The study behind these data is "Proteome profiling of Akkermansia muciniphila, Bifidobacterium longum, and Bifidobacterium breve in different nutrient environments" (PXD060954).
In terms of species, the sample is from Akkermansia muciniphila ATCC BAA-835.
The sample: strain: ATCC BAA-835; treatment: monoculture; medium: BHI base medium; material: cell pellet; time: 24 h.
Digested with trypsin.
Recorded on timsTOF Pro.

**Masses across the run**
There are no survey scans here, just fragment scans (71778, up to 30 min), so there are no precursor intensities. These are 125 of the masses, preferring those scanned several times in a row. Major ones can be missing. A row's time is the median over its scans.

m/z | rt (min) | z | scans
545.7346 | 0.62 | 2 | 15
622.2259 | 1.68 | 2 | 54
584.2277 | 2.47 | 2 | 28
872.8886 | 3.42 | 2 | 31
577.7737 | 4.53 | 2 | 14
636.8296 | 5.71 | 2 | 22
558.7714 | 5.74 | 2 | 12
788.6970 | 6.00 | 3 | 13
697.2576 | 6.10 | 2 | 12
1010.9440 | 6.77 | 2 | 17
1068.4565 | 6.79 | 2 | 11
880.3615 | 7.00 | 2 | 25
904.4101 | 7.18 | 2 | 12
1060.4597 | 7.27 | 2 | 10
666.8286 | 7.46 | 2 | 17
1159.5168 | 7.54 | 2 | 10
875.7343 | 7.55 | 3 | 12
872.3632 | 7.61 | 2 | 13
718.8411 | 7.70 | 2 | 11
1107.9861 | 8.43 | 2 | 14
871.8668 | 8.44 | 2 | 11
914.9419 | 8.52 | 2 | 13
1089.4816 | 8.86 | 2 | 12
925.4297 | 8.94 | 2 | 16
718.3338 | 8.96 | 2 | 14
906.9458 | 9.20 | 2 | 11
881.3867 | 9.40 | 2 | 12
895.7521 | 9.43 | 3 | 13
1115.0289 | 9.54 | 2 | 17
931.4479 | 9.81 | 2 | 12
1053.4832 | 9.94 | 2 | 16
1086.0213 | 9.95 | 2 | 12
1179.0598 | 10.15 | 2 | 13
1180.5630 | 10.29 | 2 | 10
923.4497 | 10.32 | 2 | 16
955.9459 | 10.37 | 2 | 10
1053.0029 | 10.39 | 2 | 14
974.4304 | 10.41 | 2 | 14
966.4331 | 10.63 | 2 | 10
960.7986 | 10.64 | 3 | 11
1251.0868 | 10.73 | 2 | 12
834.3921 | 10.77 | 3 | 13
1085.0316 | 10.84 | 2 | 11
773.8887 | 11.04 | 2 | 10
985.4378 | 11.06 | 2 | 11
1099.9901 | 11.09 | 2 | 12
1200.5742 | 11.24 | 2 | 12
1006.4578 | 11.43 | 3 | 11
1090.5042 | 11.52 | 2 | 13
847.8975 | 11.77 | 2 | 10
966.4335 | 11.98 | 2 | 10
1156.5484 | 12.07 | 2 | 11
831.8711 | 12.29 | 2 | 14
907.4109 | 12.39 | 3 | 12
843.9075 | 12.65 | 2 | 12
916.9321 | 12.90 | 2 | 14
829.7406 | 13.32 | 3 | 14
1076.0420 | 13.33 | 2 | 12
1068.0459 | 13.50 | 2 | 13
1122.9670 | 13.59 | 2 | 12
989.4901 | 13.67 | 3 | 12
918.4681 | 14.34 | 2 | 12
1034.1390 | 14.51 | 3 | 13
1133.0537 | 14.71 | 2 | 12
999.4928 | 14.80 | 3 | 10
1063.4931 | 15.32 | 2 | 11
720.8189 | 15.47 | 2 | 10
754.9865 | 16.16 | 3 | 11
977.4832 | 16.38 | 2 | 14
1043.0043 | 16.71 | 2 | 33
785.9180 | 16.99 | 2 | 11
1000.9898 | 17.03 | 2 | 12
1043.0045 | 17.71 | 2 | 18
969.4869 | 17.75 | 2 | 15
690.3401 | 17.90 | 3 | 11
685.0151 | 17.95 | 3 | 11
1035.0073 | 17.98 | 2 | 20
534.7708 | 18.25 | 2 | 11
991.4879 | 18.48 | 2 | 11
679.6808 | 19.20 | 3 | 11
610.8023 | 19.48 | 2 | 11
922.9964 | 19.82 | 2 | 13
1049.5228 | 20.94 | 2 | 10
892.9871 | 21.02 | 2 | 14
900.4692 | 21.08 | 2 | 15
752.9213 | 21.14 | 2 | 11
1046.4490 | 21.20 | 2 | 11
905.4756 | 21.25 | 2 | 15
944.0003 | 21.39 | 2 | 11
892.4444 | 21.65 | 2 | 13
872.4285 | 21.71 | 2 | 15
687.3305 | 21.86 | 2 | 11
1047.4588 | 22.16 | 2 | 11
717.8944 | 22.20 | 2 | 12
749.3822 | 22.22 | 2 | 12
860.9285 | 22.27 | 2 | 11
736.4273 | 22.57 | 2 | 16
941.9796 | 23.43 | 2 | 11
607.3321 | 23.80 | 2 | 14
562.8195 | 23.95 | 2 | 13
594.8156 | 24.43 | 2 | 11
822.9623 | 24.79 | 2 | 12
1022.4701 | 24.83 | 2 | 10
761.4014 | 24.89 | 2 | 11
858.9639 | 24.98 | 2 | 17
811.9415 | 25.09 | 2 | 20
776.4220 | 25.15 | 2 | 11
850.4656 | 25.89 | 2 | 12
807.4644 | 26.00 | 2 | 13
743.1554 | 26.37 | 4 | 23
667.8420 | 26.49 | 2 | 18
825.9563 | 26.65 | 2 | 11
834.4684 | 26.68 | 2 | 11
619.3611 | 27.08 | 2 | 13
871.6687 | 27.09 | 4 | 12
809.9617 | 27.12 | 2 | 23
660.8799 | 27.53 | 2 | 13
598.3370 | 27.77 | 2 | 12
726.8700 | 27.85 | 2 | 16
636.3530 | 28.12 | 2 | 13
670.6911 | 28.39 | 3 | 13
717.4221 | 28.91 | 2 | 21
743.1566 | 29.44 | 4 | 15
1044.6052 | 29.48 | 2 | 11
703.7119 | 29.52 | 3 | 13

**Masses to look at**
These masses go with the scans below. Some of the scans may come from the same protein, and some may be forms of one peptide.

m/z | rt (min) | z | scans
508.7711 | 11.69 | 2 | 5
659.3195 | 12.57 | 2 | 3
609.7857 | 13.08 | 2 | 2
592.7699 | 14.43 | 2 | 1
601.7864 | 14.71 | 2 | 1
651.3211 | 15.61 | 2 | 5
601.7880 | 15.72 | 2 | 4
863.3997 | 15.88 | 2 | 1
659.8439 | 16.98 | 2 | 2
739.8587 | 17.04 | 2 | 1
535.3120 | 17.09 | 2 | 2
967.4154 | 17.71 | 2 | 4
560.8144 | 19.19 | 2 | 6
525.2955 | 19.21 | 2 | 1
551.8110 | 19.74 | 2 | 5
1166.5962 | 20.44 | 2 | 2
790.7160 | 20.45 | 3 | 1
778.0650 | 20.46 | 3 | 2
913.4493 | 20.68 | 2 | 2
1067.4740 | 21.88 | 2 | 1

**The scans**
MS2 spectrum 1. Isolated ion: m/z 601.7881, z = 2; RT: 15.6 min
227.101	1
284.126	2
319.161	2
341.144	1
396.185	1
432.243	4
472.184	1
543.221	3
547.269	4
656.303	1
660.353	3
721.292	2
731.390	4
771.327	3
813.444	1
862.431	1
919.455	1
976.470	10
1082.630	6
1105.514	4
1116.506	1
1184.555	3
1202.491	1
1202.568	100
Ion assignments: 227.101 b2 | 284.126 b3 | 319.161 y3 | 341.144 b4 | 432.243 y4 | 472.184 b5 | 543.221 b6 | 547.269 y5 | 656.303 b7 | 660.353 y6 | 731.390 y7 | 771.327 b8 | 862.431 y8 | 919.455 y9 | 976.470 y10 | 1105.514 y11 | 1202.568 precursor
Best candidate: PEGGMAIDIGDK (very strong)

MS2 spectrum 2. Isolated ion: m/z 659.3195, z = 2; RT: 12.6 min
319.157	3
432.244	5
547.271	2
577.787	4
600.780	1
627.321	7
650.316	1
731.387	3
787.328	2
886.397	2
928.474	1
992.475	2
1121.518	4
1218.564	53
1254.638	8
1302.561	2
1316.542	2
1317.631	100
Compared with scan 1, this peptide measures about 115.06 Da heavier. The peaks in common include that scan's y3, y4, y5 and y7. Moved by the same mass: that scan's b8 to 886.397 (b9 here).
Ion assignments: 319.157 y3 | 432.244 y4 | 547.271 y5 | 600.780 y12-H2O++ | 627.321 precursor-CH4SO++ | 650.316 precursor-H2O++ | 731.387 y7 | 886.397 b9 | 928.474 y10-CH4SO | 992.475 y10 | 1121.518 y11 | 1218.564 y12 | 1317.631 precursor
Best candidate: VPEGGM[Oxidation]AIDIGDK (very strong)

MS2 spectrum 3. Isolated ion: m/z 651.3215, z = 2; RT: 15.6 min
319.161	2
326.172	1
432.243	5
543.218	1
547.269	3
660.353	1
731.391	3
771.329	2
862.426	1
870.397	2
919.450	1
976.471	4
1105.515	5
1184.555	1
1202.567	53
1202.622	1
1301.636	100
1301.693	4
Against scan 2, the neutral mass is about 16.00 Da lighter. Shared peaks include scan 2's y3, y4, y5 and y7. Shifted by that mass: scan 2's b9 to 870.397, y10 to 976.471, y11 to 1105.515, y12 to 1202.567.
Ion assignments: 319.161 y3 | 326.172 b3 | 432.243 y4 | 543.218 internal PEGGMA | 547.269 y5 | 660.353 y6 | 731.391 y7 | 862.426 y8 | 870.397 b9 | 919.450 y9 | 976.471 y10 | 1105.515 y11 | 1184.555 y12-H2O | 1202.567 y12 | 1301.636 precursor
Best candidate: VPEGGMAIDIGDK (very strong)

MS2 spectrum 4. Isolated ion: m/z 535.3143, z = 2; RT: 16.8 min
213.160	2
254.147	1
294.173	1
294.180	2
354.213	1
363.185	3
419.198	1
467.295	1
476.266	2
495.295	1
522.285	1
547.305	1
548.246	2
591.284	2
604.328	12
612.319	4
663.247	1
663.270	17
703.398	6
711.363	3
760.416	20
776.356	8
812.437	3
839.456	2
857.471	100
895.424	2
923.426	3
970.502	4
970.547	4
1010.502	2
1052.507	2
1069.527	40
Ion assignments: 213.160 b2 | 254.147 internal PGV | 363.185 y3 | 476.266 y4 | 547.305 y5 | 604.328 y6 | 703.398 y7 | 760.416 y8 | 839.456 y9-H2O | 857.471 y9 | 970.547 y10
Best candidate: VLPGVGALTDK (very strong)
Probable second peptide in the scan: RDFEDIFK, charge 2, m/z 535.27; its peaks: 294.180 y2 | 419.198 b3 | 548.246 b4 | 663.270 b5 | 776.356 b6 | 923.426 b7

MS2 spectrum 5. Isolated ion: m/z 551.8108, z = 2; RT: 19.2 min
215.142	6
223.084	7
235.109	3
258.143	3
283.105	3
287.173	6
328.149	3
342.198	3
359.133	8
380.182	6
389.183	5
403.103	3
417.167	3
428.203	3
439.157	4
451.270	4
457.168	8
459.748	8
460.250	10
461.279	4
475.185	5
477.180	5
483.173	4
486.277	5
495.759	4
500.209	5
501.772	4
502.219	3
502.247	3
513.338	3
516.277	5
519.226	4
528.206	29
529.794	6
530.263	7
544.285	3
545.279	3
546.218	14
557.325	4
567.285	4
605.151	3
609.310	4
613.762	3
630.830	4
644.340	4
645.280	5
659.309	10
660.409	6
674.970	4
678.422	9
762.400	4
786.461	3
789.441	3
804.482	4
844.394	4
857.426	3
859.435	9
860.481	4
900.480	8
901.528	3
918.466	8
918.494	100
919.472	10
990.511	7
Ion assignments: 459.748 y8++ | 475.185 internal EEFS[Dehydrated] | 513.338 y5 | 659.309 b6 | 660.409 y6 | 789.441 y7 | 900.480 y8-H2O | 918.494 y8
Best candidate: AIEEFS[Dehydrated]AIIK (very weak); AIEE[Dehydrated]FSAIIK (very weak); AIE[Dehydrated]EFSAIIK (very weak)

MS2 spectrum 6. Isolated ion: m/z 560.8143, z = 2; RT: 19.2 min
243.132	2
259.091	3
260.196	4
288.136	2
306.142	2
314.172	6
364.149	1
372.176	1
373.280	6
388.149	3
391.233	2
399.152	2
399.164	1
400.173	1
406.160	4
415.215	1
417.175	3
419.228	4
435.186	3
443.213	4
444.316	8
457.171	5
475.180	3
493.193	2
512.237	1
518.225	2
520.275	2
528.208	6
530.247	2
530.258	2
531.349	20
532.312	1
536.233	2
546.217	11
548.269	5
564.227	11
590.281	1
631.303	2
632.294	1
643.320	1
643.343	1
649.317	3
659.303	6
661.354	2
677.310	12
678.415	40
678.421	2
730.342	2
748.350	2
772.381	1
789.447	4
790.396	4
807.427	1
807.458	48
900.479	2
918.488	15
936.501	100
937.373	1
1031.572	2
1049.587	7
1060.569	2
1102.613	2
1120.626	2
Ion assignments: 243.132 internal IE | 259.091 internal EE | 260.196 y2 | 306.142 internal FSA | 314.172 b3 | 364.149 internal EFS | 372.176 internal IEE | 373.280 y3 | 388.149 internal EEF-H2O | 406.160 internal EEF | 415.215 a4 | 419.228 internal FSAI | 435.186 internal EFSA | 443.213 b4 | 444.316 y4 | 493.193 internal EEFS | 531.349 y5 | 590.281 b5 | 649.317 a6 | 659.303 b6-H2O | 677.310 b6 | 678.421 y6 | 730.342 b7-H2O | 748.350 b7 | 789.447 y7-H2O | 807.458 y7 | 918.488 y8-H2O | 936.501 y8 | 1031.572 y9-H2O | 1049.587 y9 | 1120.626 precursor
Best candidate: AIEEFSAIIK (very strong)

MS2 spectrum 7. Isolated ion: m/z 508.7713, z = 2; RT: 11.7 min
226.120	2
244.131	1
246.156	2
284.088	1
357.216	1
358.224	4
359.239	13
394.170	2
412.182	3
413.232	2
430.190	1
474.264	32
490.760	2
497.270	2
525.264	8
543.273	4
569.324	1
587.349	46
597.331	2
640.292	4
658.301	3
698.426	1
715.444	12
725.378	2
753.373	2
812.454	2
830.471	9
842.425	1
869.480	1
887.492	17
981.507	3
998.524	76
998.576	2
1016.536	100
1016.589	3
Ion assignments: 246.156 y2 | 284.088 b3-H2O | 358.224 y6++ | 359.239 y3 | 412.182 b4-H2O | 430.190 b4 | 474.264 y4 | 525.264 b5-H2O | 543.273 b5 | 587.349 y5 | 640.292 b6-H2O | 658.301 b6 | 698.426 y6-NH3 | 715.444 y6 | 753.373 b7-H2O | 812.454 y7-H2O | 830.471 y7 | 842.425 b8 | 869.480 y8-H2O | 887.492 y8 | 1016.536 precursor
Best candidate: EGDKLDLAR (very strong)

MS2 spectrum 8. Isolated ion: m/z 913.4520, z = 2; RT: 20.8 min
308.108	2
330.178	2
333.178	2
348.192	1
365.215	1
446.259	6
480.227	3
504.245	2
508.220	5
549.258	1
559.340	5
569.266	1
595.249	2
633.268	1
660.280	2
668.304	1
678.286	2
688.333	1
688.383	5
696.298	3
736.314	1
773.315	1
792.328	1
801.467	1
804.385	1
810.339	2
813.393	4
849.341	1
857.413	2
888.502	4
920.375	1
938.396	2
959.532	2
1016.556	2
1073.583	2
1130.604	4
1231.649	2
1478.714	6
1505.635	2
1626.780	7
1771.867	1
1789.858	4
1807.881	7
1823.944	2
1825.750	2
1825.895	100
Ion assignments: 330.178 b3-H2O | 333.178 y3 | 348.192 b3 | 446.259 y4 | 480.227 a4 | 508.220 b4 | 559.340 y5 | 595.249 b5 | 668.304 a6 | 678.286 b6-H2O | 688.383 y6 | 696.298 b6 | 792.328 b8-H2O | 801.467 y7 | 804.385 y16-H2O++ | 810.339 b8 | 813.393 y16++ | 849.341 b9-H2O | 888.502 y8 | 920.375 b10-H2O | 938.396 b10 | 959.532 y9 | 1016.556 y10 | 1073.583 y11 | 1130.604 y12 | 1231.649 y13 | 1478.714 y15 | 1825.895 precursor
Best candidate: LSFC[Carbamidomethyl]STGGGASLELLEGK (very strong)

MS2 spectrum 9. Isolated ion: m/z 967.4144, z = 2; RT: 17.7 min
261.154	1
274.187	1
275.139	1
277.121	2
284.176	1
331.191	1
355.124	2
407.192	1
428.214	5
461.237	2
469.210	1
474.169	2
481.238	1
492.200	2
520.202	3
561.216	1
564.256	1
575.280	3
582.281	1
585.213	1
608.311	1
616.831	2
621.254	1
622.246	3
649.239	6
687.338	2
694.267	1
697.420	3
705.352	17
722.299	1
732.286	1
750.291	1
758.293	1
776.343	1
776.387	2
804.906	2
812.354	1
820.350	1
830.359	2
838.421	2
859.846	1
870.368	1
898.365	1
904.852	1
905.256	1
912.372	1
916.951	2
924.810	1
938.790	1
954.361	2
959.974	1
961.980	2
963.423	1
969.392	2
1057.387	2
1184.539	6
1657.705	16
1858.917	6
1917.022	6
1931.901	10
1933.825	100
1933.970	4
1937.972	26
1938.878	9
Ion assignments: 261.154 y3 | 277.121 b2 | 461.237 y5 | 520.202 b5 | 608.311 y6 | 649.239 b6 | 687.338 y7-H2O | 705.352 y7 | 722.299 a7 | 732.286 b7-H2O | 750.291 b7 | 776.387 y8 | 820.350 y16-H2O++ | 1057.387 b9 | 1184.539 y11 | 1657.705 y16 | 1933.825 precursor
Best candidate: FEDGAETFC[Carbamidomethyl]TAPFAEGGK (very strong)

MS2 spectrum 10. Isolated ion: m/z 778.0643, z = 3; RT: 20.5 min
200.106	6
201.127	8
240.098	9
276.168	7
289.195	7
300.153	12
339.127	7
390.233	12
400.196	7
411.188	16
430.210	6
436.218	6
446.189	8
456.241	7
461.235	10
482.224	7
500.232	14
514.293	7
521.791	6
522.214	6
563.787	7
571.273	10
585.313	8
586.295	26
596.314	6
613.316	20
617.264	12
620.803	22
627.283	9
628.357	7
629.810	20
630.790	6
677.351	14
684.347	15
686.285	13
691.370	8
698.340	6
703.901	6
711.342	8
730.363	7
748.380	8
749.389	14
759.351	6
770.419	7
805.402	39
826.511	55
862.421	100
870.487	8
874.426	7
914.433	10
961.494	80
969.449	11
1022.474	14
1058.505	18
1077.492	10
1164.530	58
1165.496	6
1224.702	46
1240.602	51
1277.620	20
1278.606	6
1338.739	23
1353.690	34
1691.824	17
Ion assignments: 300.153 b3 | 390.233 y4 | 411.188 b4-H2O | 482.224 b5-H2O | 500.232 b5 | 613.316 b6 | 684.347 b7 | 730.363 y8-H2O | 748.380 y8 | 805.402 y9 | 862.421 y10 | 961.494 y11 | 969.449 b10-H2O | 1058.505 b11 | 1240.602 b13-H2O | 1353.690 b14-H2O
Best candidate: EVAEALADSTAISIVGGGDSVTAAK (strong)

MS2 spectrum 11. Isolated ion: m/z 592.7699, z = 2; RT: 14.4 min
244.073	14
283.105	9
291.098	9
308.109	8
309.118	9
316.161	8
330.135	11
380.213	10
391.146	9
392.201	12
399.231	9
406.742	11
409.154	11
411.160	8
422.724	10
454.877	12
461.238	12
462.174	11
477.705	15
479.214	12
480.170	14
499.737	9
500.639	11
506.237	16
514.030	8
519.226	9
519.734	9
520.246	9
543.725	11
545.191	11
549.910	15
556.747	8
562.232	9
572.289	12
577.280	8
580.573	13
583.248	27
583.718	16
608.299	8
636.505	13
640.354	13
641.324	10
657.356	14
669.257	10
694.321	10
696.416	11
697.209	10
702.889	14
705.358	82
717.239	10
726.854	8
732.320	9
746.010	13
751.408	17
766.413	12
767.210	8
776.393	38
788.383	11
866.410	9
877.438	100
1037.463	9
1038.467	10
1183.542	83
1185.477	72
Relative to scan 9, this peptide measures about 749.29 Da lighter. The peaks in common include scan 9's y5, y6, y7 and y8.
Ion assignments: 308.109 b2 | 391.146 b3-H2O | 409.154 b3 | 461.238 y5 | 462.174 b4-H2O | 608.299 y6 | 705.358 y7 | 776.393 y8 | 877.438 y9 | 1037.463 y10 | 1038.467 y10 M+1
Best candidate: FC[Carbamidomethyl]TAPFAEGGK (very strong)

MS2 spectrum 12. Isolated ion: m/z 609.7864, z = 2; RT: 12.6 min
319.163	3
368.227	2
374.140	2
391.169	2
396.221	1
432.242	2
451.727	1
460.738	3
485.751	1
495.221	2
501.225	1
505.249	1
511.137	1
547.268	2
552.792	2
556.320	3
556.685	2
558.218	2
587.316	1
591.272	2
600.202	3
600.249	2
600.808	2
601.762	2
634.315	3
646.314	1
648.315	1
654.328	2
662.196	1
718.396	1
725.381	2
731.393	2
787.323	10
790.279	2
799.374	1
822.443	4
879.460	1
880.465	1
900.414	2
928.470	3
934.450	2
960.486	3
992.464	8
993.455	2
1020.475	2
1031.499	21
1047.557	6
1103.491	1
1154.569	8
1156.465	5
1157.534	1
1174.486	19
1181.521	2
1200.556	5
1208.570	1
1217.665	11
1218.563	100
Compared with scan 1, the neutral mass is about 16.00 Da heavier. Shared peaks include scan 1's y3, y4, y5 and y7. Moved by the same mass: that scan's b8 to 787.323, y10 to 992.464.
Ion assignments: 319.163 y3 | 432.242 y4 | 547.268 y5 | 731.393 y7 | 787.323 b8 | 900.414 b9 | 928.470 y10-CH4SO | 992.464 y10 | 1103.491 y11-H2O | 1218.563 precursor
Best candidate: PEGGM[Oxidation]AIDIGDK (moderate)

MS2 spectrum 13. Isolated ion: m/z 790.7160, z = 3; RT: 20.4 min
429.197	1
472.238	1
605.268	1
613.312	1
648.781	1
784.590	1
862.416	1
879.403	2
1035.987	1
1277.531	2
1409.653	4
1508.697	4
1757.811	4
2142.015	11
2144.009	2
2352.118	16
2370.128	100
Ion assignments: 429.197 b4 | 472.238 y11-H2O++ | 613.312 b6 | 862.416 y10 | 879.403 y19++ | 1035.987 y22++ | 1409.653 b14 | 1508.697 b15 | 1757.811 y19 | 2142.015 y23 | 2370.128 precursor
Best candidate: EVAEALADSTAISIVGGGDSVTAAK and a potassium ion in place of a proton (+37.956 Da), position not fixed by the fragments (weak)

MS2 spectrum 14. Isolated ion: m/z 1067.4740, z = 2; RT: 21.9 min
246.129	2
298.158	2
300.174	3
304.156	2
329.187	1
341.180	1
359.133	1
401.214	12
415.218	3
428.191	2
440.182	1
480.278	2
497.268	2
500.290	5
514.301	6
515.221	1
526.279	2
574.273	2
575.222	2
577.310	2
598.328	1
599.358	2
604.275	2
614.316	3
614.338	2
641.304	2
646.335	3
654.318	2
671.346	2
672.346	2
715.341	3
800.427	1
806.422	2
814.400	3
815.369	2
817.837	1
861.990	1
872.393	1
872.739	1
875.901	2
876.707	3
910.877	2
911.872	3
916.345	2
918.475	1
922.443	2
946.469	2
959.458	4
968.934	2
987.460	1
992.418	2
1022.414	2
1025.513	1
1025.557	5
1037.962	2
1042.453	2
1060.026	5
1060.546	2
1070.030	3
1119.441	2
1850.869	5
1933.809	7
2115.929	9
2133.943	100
Ion assignments: 500.290 b4 | 614.338 b5 | 654.318 b6-NH3 | 671.346 b6 | 817.837 y14++ | 910.877 y15++ | 916.345 y7 | 1933.809 y16 | 2133.943 precursor
Best candidate: TVLWNGPM[Oxidation]GVFEM[Oxidation]DC[Carbamidomethyl]FAK (strong)

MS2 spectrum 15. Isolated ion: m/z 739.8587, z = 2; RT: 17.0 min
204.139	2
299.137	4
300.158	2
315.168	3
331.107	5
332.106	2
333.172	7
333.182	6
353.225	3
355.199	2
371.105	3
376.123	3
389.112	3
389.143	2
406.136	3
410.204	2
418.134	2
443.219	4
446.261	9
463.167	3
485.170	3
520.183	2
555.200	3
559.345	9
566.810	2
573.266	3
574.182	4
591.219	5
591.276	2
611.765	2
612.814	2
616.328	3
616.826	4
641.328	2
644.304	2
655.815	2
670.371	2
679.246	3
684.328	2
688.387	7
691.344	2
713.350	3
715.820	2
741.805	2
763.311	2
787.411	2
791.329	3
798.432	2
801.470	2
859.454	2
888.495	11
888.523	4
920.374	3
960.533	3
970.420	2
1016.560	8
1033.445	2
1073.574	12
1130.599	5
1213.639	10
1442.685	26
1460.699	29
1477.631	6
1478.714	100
Against scan 8, this peptide measures about 347.19 Da lighter. Recurring here: scan 8's y4, y5, y6, y7, y8, y10, y11 and y12. Shifted by that mass: that scan's b10 to 591.219 (b7 here).
Ion assignments: 315.168 y3-H2O | 331.107 b3-H2O | 333.182 y3 | 406.136 b4 | 446.261 y4 | 463.167 b5 | 520.183 b6 | 559.345 y5 | 591.219 b7 | 616.328 y13++ | 616.826 y13++ M+1 | 670.371 y6-H2O | 688.387 y6 | 791.329 b9 | 801.470 y7 | 888.495 y8 | 920.374 b10 | 1016.560 y10 | 1033.445 b11 | 1073.574 y11 | 1130.599 y12 | 1213.639 y13-H2O | 1478.714 precursor
Best candidate: C[Carbamidomethyl]STGGGASLELLEGK (very strong)

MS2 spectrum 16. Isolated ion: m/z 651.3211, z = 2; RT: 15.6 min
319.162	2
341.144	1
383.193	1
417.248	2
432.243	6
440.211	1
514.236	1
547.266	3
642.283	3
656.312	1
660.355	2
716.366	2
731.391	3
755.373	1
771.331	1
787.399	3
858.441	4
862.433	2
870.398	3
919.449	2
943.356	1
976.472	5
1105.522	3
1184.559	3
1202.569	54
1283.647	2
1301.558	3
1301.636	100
The same precursor as scan 3 and at about the same time. Recurring here: scan 3's y5, y6, y7, y8, y9, y10, y11 and y12.
Ion assignments: 319.162 y3 | 341.144 internal PEGG | 383.193 b4 | 432.243 y4 | 440.211 b5 | 547.266 y5 | 642.283 b7 | 660.355 y6 | 731.391 y7 | 755.373 b8 | 862.433 y8 | 870.398 b9 | 919.449 y9 | 976.472 y10 | 1105.522 y11 | 1184.559 y12-H2O | 1202.569 y12 | 1301.636 precursor
Best candidate: VPEGGMAIDIGDK (very strong)

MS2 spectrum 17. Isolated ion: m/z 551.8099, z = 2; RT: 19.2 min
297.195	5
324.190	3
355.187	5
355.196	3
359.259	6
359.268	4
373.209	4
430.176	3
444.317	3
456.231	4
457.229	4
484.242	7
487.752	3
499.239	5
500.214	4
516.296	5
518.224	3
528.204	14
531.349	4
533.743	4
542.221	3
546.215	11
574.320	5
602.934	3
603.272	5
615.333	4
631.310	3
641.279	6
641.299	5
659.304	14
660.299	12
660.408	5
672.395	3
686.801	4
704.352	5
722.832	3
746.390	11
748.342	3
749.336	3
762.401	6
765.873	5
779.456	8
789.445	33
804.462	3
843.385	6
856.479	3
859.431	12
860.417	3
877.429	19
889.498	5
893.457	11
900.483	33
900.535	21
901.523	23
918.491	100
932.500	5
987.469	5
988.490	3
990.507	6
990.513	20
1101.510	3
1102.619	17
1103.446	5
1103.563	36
Ion assignments: 444.317 y4 | 516.296 y9++ | 531.349 y5 | 631.310 a6 | 641.299 b6-H2O | 659.304 b6 | 660.408 y6-H2O | 789.445 y7 | 900.483 y8-H2O | 918.491 y8 | 1102.619 precursor
Best candidate: AIEE[Dehydrated]FSAIIK (weak); AIEEFS[Dehydrated]AIIK (very weak)

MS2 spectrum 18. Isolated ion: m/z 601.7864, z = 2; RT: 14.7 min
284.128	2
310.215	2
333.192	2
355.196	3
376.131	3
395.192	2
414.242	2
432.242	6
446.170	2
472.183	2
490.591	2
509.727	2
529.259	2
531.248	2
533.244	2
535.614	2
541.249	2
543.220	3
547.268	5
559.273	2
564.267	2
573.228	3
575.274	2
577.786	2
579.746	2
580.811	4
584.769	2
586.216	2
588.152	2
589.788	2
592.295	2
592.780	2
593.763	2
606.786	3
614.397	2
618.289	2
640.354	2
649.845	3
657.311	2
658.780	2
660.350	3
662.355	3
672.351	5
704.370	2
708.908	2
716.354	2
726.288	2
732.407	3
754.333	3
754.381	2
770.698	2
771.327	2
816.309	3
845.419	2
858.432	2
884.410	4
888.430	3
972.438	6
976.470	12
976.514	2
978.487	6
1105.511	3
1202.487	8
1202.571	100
The same precursor as scan 1. Recurring here: scan 1's b5, b6, b8, y4, y5, y6, y10 and y11.
Ion assignments: 432.242 y4 | 472.183 b5 | 529.259 y5-H2O | 543.220 b6 | 547.268 y5 | 592.780 precursor-H2O++ | 660.350 y6 | 771.327 b8 | 884.410 b9 | 976.470 y10 | 1105.511 y11 | 1202.571 precursor
Best candidate: PEGGMAIDIGDK (very strong)

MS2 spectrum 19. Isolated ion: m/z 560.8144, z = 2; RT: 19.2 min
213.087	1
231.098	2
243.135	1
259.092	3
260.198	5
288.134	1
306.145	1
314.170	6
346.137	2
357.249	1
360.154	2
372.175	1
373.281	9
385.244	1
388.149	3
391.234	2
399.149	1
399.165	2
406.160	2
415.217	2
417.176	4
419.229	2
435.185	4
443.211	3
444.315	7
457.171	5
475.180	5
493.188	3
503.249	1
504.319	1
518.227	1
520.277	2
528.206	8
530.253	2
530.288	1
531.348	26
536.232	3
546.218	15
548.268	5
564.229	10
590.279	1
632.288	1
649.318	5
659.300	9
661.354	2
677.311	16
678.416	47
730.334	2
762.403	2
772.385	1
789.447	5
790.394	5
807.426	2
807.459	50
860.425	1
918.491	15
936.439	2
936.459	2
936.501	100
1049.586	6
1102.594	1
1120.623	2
Same precursor as scan 6 and at about the same time. Shared peaks include scan 6's y2, y3, y4, y5, y6, y7, y8 and y9.
Ion assignments: 231.098 internal EE-CO | 243.135 internal IE | 259.092 internal EE | 260.198 y2 | 288.134 internal FSA-H2O | 306.145 internal FSA | 314.170 b3 | 372.175 internal IEE | 373.281 y3 | 385.244 internal SAII | 388.149 internal EEF-H2O | 406.160 internal EEF | 415.217 a4 | 419.229 internal FSAI | 435.185 internal EFSA | 443.211 b4 | 444.315 y4 | 493.188 internal EEFS | 531.348 y5 | 590.279 b5 | 649.318 a6 | 659.300 b6-H2O | 677.311 b6 | 678.416 y6 | 730.334 b7-H2O | 789.447 y7-H2O | 807.459 y7 | 918.491 y8-H2O | 936.501 y8 | 1049.586 y9 | 1120.623 precursor
Best candidate: AIEEFSAIIK (very strong)

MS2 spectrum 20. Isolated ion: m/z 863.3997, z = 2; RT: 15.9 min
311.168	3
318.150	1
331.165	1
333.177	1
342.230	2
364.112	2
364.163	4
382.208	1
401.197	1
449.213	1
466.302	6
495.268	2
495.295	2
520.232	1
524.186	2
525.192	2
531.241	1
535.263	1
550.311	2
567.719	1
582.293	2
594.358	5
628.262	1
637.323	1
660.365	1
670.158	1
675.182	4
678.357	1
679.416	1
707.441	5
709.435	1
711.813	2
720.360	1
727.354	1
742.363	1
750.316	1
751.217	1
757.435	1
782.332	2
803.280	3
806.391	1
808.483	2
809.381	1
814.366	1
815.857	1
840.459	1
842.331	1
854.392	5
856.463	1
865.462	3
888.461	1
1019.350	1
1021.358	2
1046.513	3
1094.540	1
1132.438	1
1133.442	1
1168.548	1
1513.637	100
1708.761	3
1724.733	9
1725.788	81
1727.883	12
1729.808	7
Compared with scan 4, the neutral mass is about 656.17 Da heavier. Moved by the same mass: scan 4's y3 to 1019.350 (y8 here), y4 to 1132.438 (y9 here), y9 to 1513.637 (y14 here).
Ion assignments: 311.168 internal PGVG | 364.163 y3 | 382.208 internal PGVGA | 466.302 b5 | 594.358 b7 | 675.182 y5 | 707.441 b8 | 803.280 y6 | 808.483 b9 | 854.392 precursor-H2O++ | 1019.350 y8 | 1132.438 y9 | 1133.442 y9 M+1 | 1513.637 y14 | 1725.788 precursor
Best candidate: VLPGVGALTDKC[Trioxidation]C[Carbamidomethyl]C[Carbamidomethyl]GK (strong)

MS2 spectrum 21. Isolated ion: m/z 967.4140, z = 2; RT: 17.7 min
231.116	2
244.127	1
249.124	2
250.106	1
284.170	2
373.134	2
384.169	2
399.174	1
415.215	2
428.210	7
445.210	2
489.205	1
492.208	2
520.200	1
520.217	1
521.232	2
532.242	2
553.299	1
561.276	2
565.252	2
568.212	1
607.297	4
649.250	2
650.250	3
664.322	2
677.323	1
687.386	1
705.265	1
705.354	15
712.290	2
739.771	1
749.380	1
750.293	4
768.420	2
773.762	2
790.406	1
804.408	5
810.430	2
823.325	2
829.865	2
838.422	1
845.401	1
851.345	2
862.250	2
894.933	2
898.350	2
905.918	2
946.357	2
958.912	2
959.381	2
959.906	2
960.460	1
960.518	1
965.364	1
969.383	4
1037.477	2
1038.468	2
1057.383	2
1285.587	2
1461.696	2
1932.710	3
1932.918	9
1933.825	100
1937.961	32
Same precursor as scan 9 and at about the same time. Shared peaks include scan 9's b5, b6, b7, b9 and y7.
Ion assignments: 244.127 y3-NH3 | 249.124 a2 | 492.208 a5 | 520.200 b5 | 649.250 b6 | 705.354 y7 | 750.293 b7 | 958.912 precursor-NH3++ | 1037.477 y10 | 1057.383 b9 | 1285.587 y12 | 1933.825 precursor
Best candidate: FEDGAETFC[Carbamidomethyl]TAPFAEGGK (strong)

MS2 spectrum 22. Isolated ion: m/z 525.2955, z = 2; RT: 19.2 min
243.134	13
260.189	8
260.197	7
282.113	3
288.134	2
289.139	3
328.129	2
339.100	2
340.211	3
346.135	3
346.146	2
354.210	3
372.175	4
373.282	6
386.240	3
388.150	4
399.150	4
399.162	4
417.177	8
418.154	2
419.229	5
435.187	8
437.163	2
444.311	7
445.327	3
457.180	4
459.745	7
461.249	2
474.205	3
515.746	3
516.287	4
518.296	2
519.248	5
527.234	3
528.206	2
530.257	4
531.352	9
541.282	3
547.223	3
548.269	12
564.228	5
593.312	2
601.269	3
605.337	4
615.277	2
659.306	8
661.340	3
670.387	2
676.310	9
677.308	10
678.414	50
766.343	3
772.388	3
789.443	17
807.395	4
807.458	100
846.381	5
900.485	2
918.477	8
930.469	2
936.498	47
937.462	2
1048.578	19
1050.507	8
Relative to scan 6, the neutral mass is about 71.04 Da lighter. Shared peaks include that scan's y2, y3, y4, y5, y6, y7 and y8. Moved by the same mass: scan 6's b3 to 243.134 (b2 here), b4 to 372.175 (b3 here), b5 to 519.248 (b4 here), b7 to 677.308 (b6 here).
Ion assignments: 243.134 b2 | 260.197 y2 | 372.175 b3 | 373.282 y3 | 419.229 internal FSAI | 435.187 internal EFSA | 444.311 y4 | 459.745 y8-H2O++ | 516.287 precursor-H2O++ | 519.248 b4 | 531.352 y5 | 659.306 b6-H2O | 677.308 b6 | 678.414 y6 | 772.388 b7-H2O | 789.443 y7-H2O | 807.458 y7 | 918.477 y8-H2O | 936.498 y8
Best candidate: IEEFSAIIK (very strong)

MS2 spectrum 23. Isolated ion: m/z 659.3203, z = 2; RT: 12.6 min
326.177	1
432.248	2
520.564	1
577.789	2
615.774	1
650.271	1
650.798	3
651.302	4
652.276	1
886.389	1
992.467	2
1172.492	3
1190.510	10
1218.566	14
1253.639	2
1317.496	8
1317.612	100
The same precursor as scan 2 and at about the same time. Shared peaks include scan 2's b9, y4, y10 and y12.
Ion assignments: 326.177 b3 | 432.248 y4 | 650.798 precursor-NH3++ | 651.302 precursor-NH3++ M+1 | 886.389 b9 | 992.467 y10 | 1218.566 y12
Best candidate: VPEGGM[Oxidation]AIDIGDK (strong)

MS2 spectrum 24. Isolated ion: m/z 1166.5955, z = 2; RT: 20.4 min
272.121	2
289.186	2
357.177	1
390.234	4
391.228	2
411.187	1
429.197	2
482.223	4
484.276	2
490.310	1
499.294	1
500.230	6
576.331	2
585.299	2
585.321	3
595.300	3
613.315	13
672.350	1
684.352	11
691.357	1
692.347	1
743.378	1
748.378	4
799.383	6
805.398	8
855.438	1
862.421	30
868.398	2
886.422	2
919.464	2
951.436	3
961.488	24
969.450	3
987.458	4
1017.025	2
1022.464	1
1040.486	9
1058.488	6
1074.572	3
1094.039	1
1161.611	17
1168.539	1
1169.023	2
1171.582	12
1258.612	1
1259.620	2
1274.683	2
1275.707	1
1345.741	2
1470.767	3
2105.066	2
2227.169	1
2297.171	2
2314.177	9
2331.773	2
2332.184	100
Same neutral mass as scan 10, in a different charge state and at about the same time. Recurring here: scan 10's b6, b7, b11, y4, y8, y9, y10 and y11.
Ion assignments: 272.121 internal AEA | 289.186 y3 | 390.234 y4 | 411.187 b4-H2O | 429.197 b4 | 482.223 b5-H2O | 500.230 b5 | 576.331 y6 | 585.321 a6 | 595.300 b6-H2O | 613.315 b6 | 684.352 b7 | 691.357 y7 | 748.378 y8 | 799.383 b8 | 805.398 y9 | 862.421 y10 | 868.398 b9-H2O | 886.422 b9 | 961.488 y11 | 969.450 b10-H2O | 987.458 b10 | 1017.025 y22++ | 1040.486 b11-H2O | 1058.488 b11 | 1074.572 y12 | 1161.611 y13 | 1171.582 b12 | 1258.612 b13 | 1274.683 y14 | 1345.741 y15 | 1470.767 b15 | 2332.184 precursor
Best candidate: EVAEALADSTAISIVGGGDSVTAAK (very strong)

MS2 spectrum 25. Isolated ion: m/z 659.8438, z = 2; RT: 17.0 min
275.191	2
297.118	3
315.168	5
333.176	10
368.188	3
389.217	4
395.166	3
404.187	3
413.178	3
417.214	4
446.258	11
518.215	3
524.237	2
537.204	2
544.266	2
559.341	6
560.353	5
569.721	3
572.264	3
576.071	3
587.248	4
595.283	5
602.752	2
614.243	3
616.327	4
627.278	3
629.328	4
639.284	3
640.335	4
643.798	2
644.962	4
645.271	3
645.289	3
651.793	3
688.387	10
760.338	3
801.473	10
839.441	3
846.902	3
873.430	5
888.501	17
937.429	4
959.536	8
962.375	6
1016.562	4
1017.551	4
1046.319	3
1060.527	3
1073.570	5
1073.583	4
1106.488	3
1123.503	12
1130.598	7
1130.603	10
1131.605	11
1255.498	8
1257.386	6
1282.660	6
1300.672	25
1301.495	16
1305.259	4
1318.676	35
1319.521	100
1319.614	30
Against scan 15, the neutral mass is about 160.03 Da lighter. Recurring here: that scan's y5, y6, y7, y8, y10, y11, y12 and y13++. Moved by the same mass: that scan's b10 to 760.338 (b9 here), b11 to 873.430 (b10 here).
Ion assignments: 315.168 y3-H2O | 333.176 y3 | 413.178 b6-H2O | 446.258 y4 | 518.215 b7 | 559.341 y5 | 616.327 y13++ | 688.387 y6 | 760.338 b9 | 801.473 y7 | 873.430 b10 | 888.501 y8 | 959.536 y9 | 1016.562 y10 | 1073.583 y11 | 1130.603 y12 | 1131.605 y12 M+1 | 1318.676 precursor
Best candidate: STGGGASLELLEGK (very strong)

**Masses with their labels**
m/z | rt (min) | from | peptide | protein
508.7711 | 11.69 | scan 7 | EGDKLDLAR | pgk
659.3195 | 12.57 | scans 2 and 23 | VPEGGM[Oxidation]AIDIGDK | pgk
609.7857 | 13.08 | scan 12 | PEGGM[Oxidation]AIDIGDK (uncertain) | pgk, if the peptide is right
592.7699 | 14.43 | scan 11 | FC[Carbamidomethyl]TAPFAEGGK | pgk
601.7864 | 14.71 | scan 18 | PEGGMAIDIGDK | pgk
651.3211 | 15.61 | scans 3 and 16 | VPEGGMAIDIGDK | pgk
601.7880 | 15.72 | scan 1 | PEGGMAIDIGDK | pgk
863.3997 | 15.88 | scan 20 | VLPGVGALTDKC[Trioxidation]C[Carbamidomethyl]C[Carbamidomethyl]GK | pgk
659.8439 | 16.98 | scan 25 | STGGGASLELLEGK | pgk
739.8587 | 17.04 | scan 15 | C[Carbamidomethyl]STGGGASLELLEGK | pgk
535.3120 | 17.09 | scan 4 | VLPGVGALTDK | pgk
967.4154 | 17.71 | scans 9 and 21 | FEDGAETFC[Carbamidomethyl]TAPFAEGGK | pgk
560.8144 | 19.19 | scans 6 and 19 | AIEEFSAIIK | pgk
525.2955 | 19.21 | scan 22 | IEEFSAIIK | pgk
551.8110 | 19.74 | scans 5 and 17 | AIEE[Dehydrated]FSAIIK (only a guess) | pgk, if the peptide is right
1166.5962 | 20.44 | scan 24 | EVAEALADSTAISIVGGGDSVTAAK | pgk
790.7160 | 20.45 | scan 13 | EVAEALADSTAISIVGGGDSVTAAK with a potassium ion in place of a proton (+37.956 Da) (unlocalised) (only a guess) | pgk, if the peptide is right
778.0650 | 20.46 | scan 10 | EVAEALADSTAISIVGGGDSVTAAK | pgk
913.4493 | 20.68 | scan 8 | LSFC[Carbamidomethyl]STGGGASLELLEGK | pgk
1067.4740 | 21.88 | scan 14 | TVLWNGPM[Oxidation]GVFEM[Oxidation]DC[Carbamidomethyl]FAK | pgk

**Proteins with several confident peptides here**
- Scans 1, 2, 3, 4, 6, 7, 8, 9, 10, 11, 14, 15, 16, 18, 19, 20, 21, 22, 23, 24 and 25: 14 peptides of Phosphoglycerate kinase (pgk, B2UKW8). These scans cover residues 240-248, 273-313, 317-334, 338-362 and 370-403 of its 403 residues. Scans 5, 12, 13 and 17 may belong here too.